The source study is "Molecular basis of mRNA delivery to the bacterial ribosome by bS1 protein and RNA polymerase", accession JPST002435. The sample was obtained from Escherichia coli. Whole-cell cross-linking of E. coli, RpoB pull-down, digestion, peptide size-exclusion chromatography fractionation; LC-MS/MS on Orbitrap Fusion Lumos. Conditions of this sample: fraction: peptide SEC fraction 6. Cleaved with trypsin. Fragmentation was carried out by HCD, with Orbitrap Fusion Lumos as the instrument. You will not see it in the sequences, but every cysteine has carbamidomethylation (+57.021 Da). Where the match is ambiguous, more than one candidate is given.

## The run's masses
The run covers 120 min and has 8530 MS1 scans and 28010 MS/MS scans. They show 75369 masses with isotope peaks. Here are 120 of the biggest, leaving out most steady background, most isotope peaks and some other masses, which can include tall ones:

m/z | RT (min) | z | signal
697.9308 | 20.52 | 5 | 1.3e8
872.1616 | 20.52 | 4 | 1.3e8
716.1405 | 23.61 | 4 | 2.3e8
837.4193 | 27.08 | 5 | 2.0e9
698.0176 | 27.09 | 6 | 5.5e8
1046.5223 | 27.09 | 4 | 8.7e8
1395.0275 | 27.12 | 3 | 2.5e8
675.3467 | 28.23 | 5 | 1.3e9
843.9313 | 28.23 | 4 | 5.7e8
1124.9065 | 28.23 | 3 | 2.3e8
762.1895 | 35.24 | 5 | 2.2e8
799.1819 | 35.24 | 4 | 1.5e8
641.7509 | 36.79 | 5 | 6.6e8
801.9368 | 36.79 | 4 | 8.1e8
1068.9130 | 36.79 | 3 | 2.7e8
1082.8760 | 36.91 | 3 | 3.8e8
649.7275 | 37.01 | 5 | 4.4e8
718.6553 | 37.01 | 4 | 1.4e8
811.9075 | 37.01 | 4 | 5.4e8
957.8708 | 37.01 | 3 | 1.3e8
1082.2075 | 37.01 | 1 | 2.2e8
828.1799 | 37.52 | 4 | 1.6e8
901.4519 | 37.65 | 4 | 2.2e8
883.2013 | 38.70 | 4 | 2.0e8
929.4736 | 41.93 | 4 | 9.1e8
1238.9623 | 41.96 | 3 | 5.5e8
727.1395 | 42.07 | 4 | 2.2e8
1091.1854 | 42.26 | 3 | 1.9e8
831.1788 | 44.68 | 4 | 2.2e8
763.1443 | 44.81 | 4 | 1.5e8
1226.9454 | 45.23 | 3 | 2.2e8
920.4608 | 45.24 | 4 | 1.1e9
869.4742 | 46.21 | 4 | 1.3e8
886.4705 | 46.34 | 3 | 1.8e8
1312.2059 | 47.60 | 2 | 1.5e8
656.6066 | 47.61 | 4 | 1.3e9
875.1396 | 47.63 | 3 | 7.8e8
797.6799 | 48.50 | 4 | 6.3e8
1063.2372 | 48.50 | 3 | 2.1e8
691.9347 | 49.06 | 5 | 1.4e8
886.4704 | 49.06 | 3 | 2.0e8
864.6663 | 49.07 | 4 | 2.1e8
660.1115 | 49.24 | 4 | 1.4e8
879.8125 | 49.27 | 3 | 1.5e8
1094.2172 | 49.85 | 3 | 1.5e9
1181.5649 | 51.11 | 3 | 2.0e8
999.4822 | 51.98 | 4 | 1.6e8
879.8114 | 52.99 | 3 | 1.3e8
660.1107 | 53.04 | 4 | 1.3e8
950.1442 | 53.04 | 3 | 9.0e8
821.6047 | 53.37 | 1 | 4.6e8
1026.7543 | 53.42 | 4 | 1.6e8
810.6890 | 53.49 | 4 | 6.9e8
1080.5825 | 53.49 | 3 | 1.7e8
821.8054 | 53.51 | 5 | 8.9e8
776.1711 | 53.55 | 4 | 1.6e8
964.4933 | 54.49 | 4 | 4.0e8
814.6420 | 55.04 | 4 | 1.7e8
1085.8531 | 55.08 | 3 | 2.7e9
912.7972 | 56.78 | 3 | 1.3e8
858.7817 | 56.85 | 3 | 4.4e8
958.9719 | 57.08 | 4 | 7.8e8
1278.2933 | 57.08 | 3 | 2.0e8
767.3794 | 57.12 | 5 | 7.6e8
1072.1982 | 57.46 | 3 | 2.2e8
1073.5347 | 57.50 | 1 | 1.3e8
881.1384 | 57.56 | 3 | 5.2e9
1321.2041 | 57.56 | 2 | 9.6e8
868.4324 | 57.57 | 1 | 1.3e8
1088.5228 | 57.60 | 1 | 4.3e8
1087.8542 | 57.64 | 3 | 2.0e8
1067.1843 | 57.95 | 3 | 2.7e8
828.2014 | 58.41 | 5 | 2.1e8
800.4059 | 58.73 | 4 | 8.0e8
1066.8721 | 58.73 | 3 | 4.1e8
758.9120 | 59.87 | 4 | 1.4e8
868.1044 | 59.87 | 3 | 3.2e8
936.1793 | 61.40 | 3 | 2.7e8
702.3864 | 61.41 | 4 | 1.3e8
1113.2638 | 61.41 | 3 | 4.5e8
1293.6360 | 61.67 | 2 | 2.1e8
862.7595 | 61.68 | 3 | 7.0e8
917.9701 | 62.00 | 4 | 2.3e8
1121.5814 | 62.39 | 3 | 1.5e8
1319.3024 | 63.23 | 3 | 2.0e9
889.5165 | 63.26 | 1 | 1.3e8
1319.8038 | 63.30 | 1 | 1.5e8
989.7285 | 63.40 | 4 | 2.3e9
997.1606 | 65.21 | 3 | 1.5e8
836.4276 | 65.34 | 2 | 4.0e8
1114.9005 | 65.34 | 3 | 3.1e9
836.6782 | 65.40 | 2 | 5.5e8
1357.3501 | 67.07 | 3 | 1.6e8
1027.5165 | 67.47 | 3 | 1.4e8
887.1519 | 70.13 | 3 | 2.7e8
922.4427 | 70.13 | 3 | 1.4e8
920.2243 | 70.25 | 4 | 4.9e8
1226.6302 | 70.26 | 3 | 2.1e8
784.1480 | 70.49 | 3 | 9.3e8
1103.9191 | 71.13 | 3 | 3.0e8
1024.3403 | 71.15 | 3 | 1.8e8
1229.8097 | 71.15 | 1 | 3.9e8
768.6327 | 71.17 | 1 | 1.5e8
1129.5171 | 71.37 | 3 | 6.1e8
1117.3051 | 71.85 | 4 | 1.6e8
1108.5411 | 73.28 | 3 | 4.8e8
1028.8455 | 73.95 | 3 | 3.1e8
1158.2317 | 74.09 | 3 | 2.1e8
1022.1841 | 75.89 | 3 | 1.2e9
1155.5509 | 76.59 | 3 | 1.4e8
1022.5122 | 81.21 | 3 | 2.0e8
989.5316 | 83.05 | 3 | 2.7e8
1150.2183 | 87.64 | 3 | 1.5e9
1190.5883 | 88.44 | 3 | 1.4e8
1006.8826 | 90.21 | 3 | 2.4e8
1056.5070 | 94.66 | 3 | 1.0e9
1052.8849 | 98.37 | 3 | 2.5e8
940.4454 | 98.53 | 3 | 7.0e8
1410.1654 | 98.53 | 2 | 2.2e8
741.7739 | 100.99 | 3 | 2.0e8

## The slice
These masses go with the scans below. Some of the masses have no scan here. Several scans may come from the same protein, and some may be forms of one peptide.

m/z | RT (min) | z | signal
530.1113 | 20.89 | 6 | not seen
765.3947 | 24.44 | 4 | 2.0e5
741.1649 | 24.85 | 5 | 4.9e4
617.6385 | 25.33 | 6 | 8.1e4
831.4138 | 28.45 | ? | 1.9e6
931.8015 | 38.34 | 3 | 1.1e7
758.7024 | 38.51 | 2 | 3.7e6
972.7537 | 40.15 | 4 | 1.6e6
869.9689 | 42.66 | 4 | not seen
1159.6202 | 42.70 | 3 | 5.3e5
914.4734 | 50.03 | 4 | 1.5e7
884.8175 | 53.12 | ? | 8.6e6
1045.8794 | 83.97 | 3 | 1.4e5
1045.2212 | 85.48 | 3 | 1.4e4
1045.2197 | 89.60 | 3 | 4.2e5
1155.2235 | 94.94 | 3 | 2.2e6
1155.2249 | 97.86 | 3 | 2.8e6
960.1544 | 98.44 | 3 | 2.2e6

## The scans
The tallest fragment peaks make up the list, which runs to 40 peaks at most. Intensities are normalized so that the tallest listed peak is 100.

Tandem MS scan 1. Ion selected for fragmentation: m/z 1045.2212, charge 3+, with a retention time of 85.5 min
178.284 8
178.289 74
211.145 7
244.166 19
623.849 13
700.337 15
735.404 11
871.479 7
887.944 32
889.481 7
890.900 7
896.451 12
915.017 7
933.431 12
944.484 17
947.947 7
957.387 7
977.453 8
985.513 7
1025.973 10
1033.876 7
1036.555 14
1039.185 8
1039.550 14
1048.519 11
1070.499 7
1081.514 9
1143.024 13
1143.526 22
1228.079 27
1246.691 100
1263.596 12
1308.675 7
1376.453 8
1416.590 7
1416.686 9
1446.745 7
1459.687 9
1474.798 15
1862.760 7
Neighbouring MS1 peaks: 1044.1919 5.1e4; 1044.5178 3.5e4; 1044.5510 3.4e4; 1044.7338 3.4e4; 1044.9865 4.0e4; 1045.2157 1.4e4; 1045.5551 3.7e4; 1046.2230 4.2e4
Proposed peptide: IKNSVE(me)TMMVNLEGVDIPLGMISQYLPK (30%) or anything else (70%)
Source protein: D-tagatose-1,6-bisphosphate aldolase subunit GatZ (gatZ, P0C8J8), if the peptide is right
Ions assigned:
244.166  y2
735.404  y6
1036.555  y9
1246.691  y11
623.849  y11^2
1474.798  y13
1446.745  y26^2
1048.519  b9
887.944  b16^2
944.484  b17^2
985.513  y18-NH3^2
1039.550  precursor-NH3^3
211.145  int(IP)

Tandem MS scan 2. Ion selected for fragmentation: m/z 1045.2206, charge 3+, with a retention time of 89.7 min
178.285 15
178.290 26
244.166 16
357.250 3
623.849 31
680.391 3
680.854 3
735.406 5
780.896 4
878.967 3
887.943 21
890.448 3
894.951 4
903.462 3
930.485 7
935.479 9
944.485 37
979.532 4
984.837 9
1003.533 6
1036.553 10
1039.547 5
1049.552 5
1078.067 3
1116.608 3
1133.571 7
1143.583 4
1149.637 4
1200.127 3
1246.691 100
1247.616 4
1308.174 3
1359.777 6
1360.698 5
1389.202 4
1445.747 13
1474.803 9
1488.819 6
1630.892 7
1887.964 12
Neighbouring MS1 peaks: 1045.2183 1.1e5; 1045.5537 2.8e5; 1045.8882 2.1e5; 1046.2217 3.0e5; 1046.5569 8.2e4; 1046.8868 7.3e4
Proposed peptide: IKNSVETMMVNLE(me)GVDIPLGMISQYLPK (90%)
Source protein: D-tagatose-1,6-bisphosphate aldolase subunit GatZ (gatZ, P0C8J8)
Ions assigned:
244.166  y2
357.250  y3
735.406  y6
979.532  y8
1036.553  y9
1149.637  y10
1246.691  y11
623.849  y11^2
1359.777  y12
680.391  y12^2
1474.803  y13
1630.892  y15
903.462  b8
1133.571  b10
1247.616  b11
1360.698  b12
680.854  b12^2
780.896  b14^2
887.943  b16^2
1887.964  b17
944.485  b17^2
1049.552  b19^2
1078.067  b20^2
1143.583  b21^2
1200.127  b22^2
1389.202  b25^2
1445.747  b26^2
878.967  y16-NH3^2
935.479  b17-H2O^2
1039.547  precursor-NH3^3

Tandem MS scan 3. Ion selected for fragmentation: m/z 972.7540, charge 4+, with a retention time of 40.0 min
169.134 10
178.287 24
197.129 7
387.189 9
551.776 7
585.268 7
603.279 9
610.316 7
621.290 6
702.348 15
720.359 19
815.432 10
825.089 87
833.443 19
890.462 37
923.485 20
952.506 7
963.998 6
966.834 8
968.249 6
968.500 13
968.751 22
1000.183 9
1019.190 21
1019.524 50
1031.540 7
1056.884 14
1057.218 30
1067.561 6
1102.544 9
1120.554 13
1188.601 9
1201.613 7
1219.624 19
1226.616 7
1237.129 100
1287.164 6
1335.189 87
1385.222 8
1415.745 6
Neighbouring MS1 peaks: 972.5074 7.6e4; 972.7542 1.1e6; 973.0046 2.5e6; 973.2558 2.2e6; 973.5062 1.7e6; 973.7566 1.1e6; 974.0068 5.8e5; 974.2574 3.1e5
Proposed peptide: EQLSYVIGTEVPVPGGEASAIQSVHITHVEDAANTLR (90%)
Source protein: D-tagatose-1,6-bisphosphate aldolase subunit GatZ (gatZ, P0C8J8)
Ions assigned:
1226.616  y11
952.506  y17^2
1031.540  y19^2
1188.601  y23^2
1237.129  y24^2
825.089  y24^3
1335.189  y26^2
923.485  y27^3
1000.183  y29^3
1019.190  y30^3
1056.884  y31^3
621.290  b5
720.359  b6
833.443  b7
890.462  b8
1120.554  b10
1219.624  b11
1415.745  b13
603.279  b5-H2O
702.348  b6-H2O
815.432  b7-H2O
1102.544  b10-H2O
1201.613  b11-H2O
968.249  precursor-H2O^4
968.500  precursor-NH3^4
169.134  int(VP-CO)
197.129  int(VP)
387.189  int(GTEV)
968.751  precursor-NH3^4 iso1
1019.524  y30^3 iso1
1057.218  y31^3 iso1

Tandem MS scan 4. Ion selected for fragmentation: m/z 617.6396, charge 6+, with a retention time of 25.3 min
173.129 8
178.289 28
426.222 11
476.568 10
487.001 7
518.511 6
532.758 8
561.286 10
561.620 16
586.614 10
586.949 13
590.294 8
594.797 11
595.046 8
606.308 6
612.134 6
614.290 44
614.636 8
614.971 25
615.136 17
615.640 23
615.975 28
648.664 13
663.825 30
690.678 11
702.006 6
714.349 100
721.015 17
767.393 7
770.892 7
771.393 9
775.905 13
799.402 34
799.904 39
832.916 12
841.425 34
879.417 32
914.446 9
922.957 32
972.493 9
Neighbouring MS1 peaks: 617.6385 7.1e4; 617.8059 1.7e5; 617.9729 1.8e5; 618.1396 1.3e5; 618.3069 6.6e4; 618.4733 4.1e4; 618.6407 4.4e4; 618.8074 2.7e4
Proposed peptide: QKEEFKPIHAGEVGMYVCGITVYDLCHIGHGR (90%)
Source protein: Cysteine--tRNA ligase (cysS, P21888)
Ions assigned:
426.222  y4
532.758  y9^2
614.290  y10^2
663.825  y11^2
714.349  y12^2
476.568  y12^3
770.892  y13^2
799.402  y14^2
879.417  y15^2
586.614  y15^3
775.905  b14^2
841.425  b15^2
561.286  b15^3
922.957  b16^2
615.640  b16^3
972.493  b17^2
648.664  b17^3
702.006  b18^3
721.015  b19^3
767.393  b14-NH3^2
832.916  b15-NH3^2
914.446  b16-NH3^2
614.636  precursor-H2O^6
561.620  b15^3 iso1
586.949  y15^3 iso1
615.975  b16^3 iso1
771.393  y13^2 iso1
799.904  y14^2 iso1

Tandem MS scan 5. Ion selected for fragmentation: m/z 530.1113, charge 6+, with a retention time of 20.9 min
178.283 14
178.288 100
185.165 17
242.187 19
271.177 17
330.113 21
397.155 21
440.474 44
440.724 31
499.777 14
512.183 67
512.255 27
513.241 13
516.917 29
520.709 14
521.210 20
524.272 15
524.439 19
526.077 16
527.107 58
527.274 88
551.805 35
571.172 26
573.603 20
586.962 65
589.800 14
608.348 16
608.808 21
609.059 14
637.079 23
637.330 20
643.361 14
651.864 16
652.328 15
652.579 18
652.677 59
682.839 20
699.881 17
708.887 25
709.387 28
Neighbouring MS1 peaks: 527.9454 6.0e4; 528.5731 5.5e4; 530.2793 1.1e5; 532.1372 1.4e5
Proposed peptide: LRDALPEHVAISNPLDLRDDASSEHYIK as its M+1 isotope (40%) or anything else (60%)
Source protein: Peptidyl-lysine N-acetyltransferase PatZ (patZ, P76594), if the peptide is right
Ions assigned:
516.917  y13^3
586.962  y15^3
551.805  b10^2
608.348  b11^2
651.864  b12^2
708.887  b13^2
709.387  b19^3
242.187  y2-H2O
699.881  b13-H2O^2
527.107  precursor-NH3^6
527.274  precursor-NH3^6 iso1

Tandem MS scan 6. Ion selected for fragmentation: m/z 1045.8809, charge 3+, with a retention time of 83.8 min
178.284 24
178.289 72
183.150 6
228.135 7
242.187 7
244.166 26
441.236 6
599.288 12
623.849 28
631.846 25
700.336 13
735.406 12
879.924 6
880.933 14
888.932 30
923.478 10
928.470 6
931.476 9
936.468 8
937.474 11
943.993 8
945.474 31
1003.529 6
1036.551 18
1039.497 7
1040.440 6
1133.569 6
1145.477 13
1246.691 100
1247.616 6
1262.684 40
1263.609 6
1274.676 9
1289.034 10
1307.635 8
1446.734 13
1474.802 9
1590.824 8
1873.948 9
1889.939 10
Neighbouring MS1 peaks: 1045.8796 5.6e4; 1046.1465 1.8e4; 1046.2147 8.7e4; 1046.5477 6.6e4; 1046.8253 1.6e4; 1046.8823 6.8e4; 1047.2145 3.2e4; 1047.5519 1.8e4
Proposed peptide: IKNSVETM(ox)MVNLEGVDIPLGMISQYLPK (45%) or IKNSVETMM(ox)VNLEGVDIPLGMISQYLPK (45%)
These differ only in where the modification sits.
Source protein: D-tagatose-1,6-bisphosphate aldolase subunit GatZ (gatZ, P0C8J8)
Ions assigned, assuming the first:
244.166  y2
735.406  y6
1036.551  y9
1246.691  y11
623.849  y11^2
1474.802  y13
242.187  b2
1263.609  b11
888.932  b16^2
1889.939  b17
945.474  b17^2
1446.734  b26^2
879.924  b16-H2O^2
936.468  b17-H2O^2
228.135  int(NL)

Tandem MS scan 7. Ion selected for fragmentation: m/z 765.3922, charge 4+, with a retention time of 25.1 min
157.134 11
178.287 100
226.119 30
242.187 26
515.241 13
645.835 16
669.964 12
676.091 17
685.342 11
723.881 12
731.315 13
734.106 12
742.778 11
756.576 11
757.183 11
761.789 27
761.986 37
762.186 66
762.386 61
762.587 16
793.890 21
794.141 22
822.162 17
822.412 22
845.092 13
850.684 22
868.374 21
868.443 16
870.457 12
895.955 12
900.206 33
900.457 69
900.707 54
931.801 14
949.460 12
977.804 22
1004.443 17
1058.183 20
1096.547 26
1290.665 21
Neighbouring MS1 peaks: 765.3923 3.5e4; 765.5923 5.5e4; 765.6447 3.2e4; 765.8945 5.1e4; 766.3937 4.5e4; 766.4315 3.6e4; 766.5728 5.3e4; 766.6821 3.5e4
Proposed peptide: HKAGEHIGICSVCSAHPLVIEAALAFDR (45%) or anything else (55%)
Source protein: D-tagatose-1,6-bisphosphate aldolase subunit GatZ (gatZ, P0C8J8), if the peptide is right
Ions assigned:
931.801  y26^3
685.342  b19^3

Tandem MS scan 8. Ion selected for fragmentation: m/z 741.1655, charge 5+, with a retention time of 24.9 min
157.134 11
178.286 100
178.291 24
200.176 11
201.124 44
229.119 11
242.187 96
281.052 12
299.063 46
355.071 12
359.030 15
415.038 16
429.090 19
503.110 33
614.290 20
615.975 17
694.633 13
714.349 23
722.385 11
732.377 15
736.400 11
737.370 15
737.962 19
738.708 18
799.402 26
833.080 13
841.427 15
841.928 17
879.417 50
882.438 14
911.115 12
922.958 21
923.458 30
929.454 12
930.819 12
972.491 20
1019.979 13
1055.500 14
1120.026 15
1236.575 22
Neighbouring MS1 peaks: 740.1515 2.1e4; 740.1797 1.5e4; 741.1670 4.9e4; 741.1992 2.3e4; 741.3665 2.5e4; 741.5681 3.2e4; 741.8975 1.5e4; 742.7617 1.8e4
Proposed peptide: QKEEFKPIHAGEVGMYVCGITVYDLCHIGHGR as its M+1 isotope (60%) or anything else (40%)
Source protein: Cysteine--tRNA ligase (cysS, P21888), if the peptide is right
Ions assigned:
614.290  y10^2
714.349  y12^2
799.402  y14^2
879.417  y15^2
841.427  b15^2
922.958  b16^2
972.491  b17^2
737.370  precursor-H2O^5
841.928  b15^2 iso1
923.458  b16^2 iso1

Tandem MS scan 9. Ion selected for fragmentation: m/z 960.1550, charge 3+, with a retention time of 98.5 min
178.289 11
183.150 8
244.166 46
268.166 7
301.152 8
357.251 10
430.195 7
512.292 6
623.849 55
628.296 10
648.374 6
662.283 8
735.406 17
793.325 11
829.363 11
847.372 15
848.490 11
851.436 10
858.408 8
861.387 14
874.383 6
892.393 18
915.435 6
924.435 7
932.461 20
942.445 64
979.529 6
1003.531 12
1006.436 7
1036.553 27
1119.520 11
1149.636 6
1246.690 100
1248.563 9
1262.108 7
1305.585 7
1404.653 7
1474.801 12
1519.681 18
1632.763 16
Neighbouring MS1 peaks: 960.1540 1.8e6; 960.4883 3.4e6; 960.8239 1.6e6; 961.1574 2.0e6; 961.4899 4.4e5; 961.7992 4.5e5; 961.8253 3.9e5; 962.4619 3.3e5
Against scan 2, the neutral mass is about 255.20 Da lighter. Recurring here: that scan's y3, y6, y8, y9, y10, y11, y11^2 and y13. Shifted by that mass: scan 2's b17 to 1632.763 (b15 here).
Proposed peptide: NSVETMMVNLEGVDIPLGMISQYLPK (99%)
Source protein: D-tagatose-1,6-bisphosphate aldolase subunit GatZ (gatZ, P0C8J8)
Ions assigned:
244.166  y2
357.251  y3
648.374  y5
735.406  y6
848.490  y7
979.529  y8
1036.553  y9
1149.636  y10
1246.690  y11
623.849  y11^2
1474.801  y13
301.152  b3
430.195  b4
662.283  b6
793.325  b7
892.393  b8
1006.436  b9
1119.520  b10
1248.563  b11
1305.585  b12
1404.653  b13
1519.681  b14
1632.763  b15
874.383  b8-H2O
268.166  int(PLG)
512.292  int(PLGMI)

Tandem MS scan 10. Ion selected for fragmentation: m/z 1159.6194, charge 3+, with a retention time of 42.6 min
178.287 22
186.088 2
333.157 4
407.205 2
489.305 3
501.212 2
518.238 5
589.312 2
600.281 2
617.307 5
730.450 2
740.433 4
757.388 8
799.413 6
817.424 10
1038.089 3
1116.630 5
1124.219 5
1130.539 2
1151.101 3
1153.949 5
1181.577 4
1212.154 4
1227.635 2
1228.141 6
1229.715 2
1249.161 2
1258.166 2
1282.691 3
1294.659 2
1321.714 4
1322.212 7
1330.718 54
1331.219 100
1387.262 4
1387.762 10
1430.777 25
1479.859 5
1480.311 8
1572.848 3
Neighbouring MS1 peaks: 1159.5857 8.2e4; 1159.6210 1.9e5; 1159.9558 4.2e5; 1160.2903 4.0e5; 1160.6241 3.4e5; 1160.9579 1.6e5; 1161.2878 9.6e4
Proposed peptide: FGQGQVSLPGGCTIGARPVDLHISGLEQLGATIK (90%)
Source protein: UDP-N-acetylglucosamine 1-carboxyvinyltransferase (murA, Q8X9J9)
Ions assigned:
489.305  y5
730.450  y7
1116.630  y11
1229.715  y12
1479.859  y14
740.433  y14^2
1038.089  y20^2
1330.718  y26^2
1387.262  y27^2
1430.777  y28^2
1480.311  y29^2
1572.848  y31^2
333.157  b3
518.238  b5
617.307  b6
817.424  b8
1321.714  y26-H2O^2
1322.212  y26-NH3^2
501.212  b5-NH3
600.281  b6-NH3
799.413  b8-H2O
589.312  a6
1153.949  precursor-NH3^3
186.088  int(GQ)
1331.219  y26^2 iso1
1387.762  y27^2 iso1

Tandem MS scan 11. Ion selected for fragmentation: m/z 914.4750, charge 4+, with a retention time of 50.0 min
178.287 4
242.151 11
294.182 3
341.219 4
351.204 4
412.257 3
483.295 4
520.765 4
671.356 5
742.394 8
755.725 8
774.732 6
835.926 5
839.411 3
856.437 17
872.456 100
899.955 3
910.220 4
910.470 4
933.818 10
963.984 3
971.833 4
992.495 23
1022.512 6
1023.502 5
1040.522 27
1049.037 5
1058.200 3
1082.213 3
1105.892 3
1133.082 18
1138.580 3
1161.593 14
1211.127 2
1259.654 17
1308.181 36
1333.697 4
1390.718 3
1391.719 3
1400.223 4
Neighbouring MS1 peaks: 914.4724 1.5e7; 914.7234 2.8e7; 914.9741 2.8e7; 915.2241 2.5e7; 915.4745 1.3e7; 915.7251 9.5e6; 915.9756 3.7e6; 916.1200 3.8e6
Proposed peptide: LQVAAGMANPSPPVGPALGQQGVNIMEFCK(me3)AFNAK (70%) or LQVAAGMANPSPPVGPALGQQGVNIMEFCKAFNAK(me3) (10%) or anything else (20%)
These differ only in where the modification sits.
Source protein: Large ribosomal subunit protein uL11 (rplK, P0A7J9), if the peptide is right
Ions assigned, assuming the first:
835.926  y14^2
899.955  y15^2
963.984  y16^2
992.495  y17^2
1049.037  y18^2
1133.082  y20^2
755.725  y20^3
1161.593  y21^2
774.732  y21^3
1211.127  y22^2
1259.654  y23^2
1308.181  y24^2
872.456  y24^3
1400.223  y26^2
933.818  y26^3
971.833  y27^3
1058.200  y30^3
1138.580  y33^3
242.151  b2
341.219  b3
412.257  b4
483.295  b5
671.356  b7
742.394  b8
856.437  b9
1040.522  b11
1333.697  b14
1390.718  b15
1391.719  y26-NH3^2
839.411  b9-NH3
1022.512  b11-H2O
1023.502  b11-NH3
910.220  precursor-NH3^4
294.182  int(PPV)
351.204  int(PPVG)
910.470  precursor-NH3^4 iso1

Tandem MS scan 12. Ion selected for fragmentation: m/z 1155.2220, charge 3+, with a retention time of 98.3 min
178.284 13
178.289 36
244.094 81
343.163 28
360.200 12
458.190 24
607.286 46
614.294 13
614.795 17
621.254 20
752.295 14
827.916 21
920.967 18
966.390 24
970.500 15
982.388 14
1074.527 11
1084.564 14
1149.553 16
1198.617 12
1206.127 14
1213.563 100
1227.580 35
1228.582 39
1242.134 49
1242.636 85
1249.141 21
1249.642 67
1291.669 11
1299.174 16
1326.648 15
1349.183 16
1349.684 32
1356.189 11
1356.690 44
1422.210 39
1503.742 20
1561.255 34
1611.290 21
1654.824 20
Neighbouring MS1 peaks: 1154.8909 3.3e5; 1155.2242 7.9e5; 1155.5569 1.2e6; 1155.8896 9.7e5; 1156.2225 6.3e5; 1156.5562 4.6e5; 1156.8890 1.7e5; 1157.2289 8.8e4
Proposed peptide: EEFKPIHAGEVGM(ox)YVCGITVYDLCHIGHGR as its M+3 isotope (55%) or anything else (45%)
Source protein: Cysteine--tRNA ligase (cysS, P21888), if the peptide is right
Ions assigned:
1227.580  y10
614.294  y10^2
1326.648  y11
614.795  y10^2 iso1
1228.582  y10 iso1

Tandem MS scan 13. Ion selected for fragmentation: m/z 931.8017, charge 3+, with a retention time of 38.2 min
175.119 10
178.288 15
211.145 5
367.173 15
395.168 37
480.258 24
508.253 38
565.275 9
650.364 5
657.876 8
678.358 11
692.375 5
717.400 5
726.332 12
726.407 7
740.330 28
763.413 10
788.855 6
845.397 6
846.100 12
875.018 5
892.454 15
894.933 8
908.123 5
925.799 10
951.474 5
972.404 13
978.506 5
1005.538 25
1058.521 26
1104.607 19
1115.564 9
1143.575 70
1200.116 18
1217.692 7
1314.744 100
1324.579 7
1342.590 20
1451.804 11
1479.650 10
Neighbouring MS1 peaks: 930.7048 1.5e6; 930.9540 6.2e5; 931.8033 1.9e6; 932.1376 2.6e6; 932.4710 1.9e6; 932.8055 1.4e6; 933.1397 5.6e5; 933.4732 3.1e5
Proposed peptide: AGEHIGICSVCSAHPLVIEAALAFDR (99%)
Source protein: D-tagatose-1,6-bisphosphate aldolase subunit GatZ (gatZ, P0C8J8)
Ions assigned:
175.119  y1
692.375  y6
763.413  y7
892.454  y8
1005.538  y9
1104.607  y10
1217.692  y11
1314.744  y12
657.876  y12^2
1451.804  y13
726.407  y13^2
978.506  y18^2
1058.521  y19^2
1200.116  y22^2
846.100  y23^3
908.123  y25^3
395.168  b4
508.253  b5
565.275  b6
678.358  b7
1342.590  b13
1479.650  b14
740.330  b14^2
788.855  b15^2
845.397  b16^2
894.933  b17^2
951.474  b18^2
1143.575  b22^2
717.400  y13-H2O^2
1324.579  b13-H2O
367.173  a4
480.258  a5
650.364  a7
925.799  precursor-H2O^3
211.145  int(PL)

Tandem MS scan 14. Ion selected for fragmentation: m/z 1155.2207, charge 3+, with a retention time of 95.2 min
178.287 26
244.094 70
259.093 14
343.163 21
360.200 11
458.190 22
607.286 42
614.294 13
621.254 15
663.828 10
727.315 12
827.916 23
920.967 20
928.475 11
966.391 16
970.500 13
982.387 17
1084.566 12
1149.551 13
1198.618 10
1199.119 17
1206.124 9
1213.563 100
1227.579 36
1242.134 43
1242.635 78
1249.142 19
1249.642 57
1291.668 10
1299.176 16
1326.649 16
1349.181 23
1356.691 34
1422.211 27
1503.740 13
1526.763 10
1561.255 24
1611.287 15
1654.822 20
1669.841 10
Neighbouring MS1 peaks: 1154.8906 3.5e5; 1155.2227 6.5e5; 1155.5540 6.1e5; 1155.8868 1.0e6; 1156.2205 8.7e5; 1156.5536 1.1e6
Proposed peptide: EEFKPIHAGEVGM(ox)YVCGITVYDLCHIGHGR as its M+3 isotope (55%) or anything else (45%)
Source protein: Cysteine--tRNA ligase (cysS, P21888), if the peptide is right
Ions assigned:
1227.579  y10
614.294  y10^2
1326.649  y11
663.828  y11^2
259.093  b2

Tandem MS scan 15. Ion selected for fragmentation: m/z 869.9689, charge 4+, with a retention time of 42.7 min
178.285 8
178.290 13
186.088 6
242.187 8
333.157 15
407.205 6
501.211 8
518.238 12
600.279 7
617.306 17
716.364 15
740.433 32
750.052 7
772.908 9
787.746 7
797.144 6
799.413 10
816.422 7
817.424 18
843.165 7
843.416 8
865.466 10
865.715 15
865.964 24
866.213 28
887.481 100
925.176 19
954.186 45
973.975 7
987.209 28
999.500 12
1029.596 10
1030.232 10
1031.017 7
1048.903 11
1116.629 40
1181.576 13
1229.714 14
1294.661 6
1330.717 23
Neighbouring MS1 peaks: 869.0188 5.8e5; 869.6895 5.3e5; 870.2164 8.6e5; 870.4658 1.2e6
The same neutral mass as scan 10, in a different charge state and at about the same time. Shared peaks include that scan's b3, b5, b6, b8, y11, y12, y14^2 and y26^2.
Proposed peptide: FGQGQVSLPGGCTIGARPVDLHISGLEQLGATIK (90%)
Source protein: UDP-N-acetylglucosamine 1-carboxyvinyltransferase (murA, Q8X9J9)
Ions assigned:
1029.596  y10
1116.629  y11
1229.714  y12
740.433  y14^2
1330.717  y26^2
887.481  y26^3
925.176  y27^3
954.186  y28^3
987.209  y29^3
1048.903  y31^3
333.157  b3
518.238  b5
617.306  b6
817.424  b8
999.500  b20^2
750.052  b22^3
787.746  b23^3
242.187  y2-H2O
501.211  b5-NH3
600.279  b6-NH3
799.413  b8-H2O
865.466  precursor-H2O^4
865.715  precursor-NH3^4
186.088  int(GQ)
865.964  precursor-NH3^4 iso1
866.213  precursor-NH3^4 iso2

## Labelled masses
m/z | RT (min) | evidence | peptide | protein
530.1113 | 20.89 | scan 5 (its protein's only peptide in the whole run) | LRDALPEHVAISNPLDLRDDASSEHYIK as its M+1 isotope (only a guess) | patZ, if the peptide is right (rests on one peptide)
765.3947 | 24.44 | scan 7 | HKAGEHIGICSVCSAHPLVIEAALAFDR (only a guess) | gatZ, if the peptide is right
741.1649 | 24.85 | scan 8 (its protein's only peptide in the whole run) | QKEEFKPIHAGEVGMYVCGITVYDLCHIGHGR as its M+1 isotope (uncertain) | cysS, if the peptide is right (rests on one peptide)
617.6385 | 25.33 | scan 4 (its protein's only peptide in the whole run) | QKEEFKPIHAGEVGMYVCGITVYDLCHIGHGR | cysS (rests on one peptide)
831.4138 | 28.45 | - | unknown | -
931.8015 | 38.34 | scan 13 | AGEHIGICSVCSAHPLVIEAALAFDR | gatZ
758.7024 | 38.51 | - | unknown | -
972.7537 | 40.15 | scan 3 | EQLSYVIGTEVPVPGGEASAIQSVHITHVEDAANTLR | gatZ
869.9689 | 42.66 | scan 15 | FGQGQVSLPGGCTIGARPVDLHISGLEQLGATIK | murA
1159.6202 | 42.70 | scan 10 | FGQGQVSLPGGCTIGARPVDLHISGLEQLGATIK | murA
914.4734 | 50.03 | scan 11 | LQVAAGMANPSPPVGPALGQQGVNIMEFCK(me3)AFNAK (uncertain) | rplK, if the peptide is right
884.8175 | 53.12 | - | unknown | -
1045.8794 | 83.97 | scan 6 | IKNSVETM(ox)MVNLEGVDIPLGMISQYLPK (site uncertain) | gatZ
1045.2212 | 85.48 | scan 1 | IKNSVE(me)TMMVNLEGVDIPLGMISQYLPK (only a guess) | gatZ, if the peptide is right
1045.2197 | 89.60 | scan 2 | IKNSVETMMVNLE(me)GVDIPLGMISQYLPK | gatZ
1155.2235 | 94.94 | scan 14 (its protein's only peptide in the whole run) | EEFKPIHAGEVGM(ox)YVCGITVYDLCHIGHGR as its M+3 isotope (uncertain) | cysS, if the peptide is right (rests on one peptide)
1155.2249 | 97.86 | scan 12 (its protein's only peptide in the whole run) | EEFKPIHAGEVGM(ox)YVCGITVYDLCHIGHGR as its M+3 isotope (uncertain) | cysS, if the peptide is right (rests on one peptide)
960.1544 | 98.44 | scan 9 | NSVETMMVNLEGVDIPLGMISQYLPK | gatZ

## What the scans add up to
- Scans 2, 3, 6, 9 and 13: 4 peptides of D-tagatose-1,6-bisphosphate aldolase subunit GatZ (gatZ, P0C8J8). These scans cover residues 10-35, 162-198 and 358-385 of its 420 residues. Scans 1 and 7 may belong here too.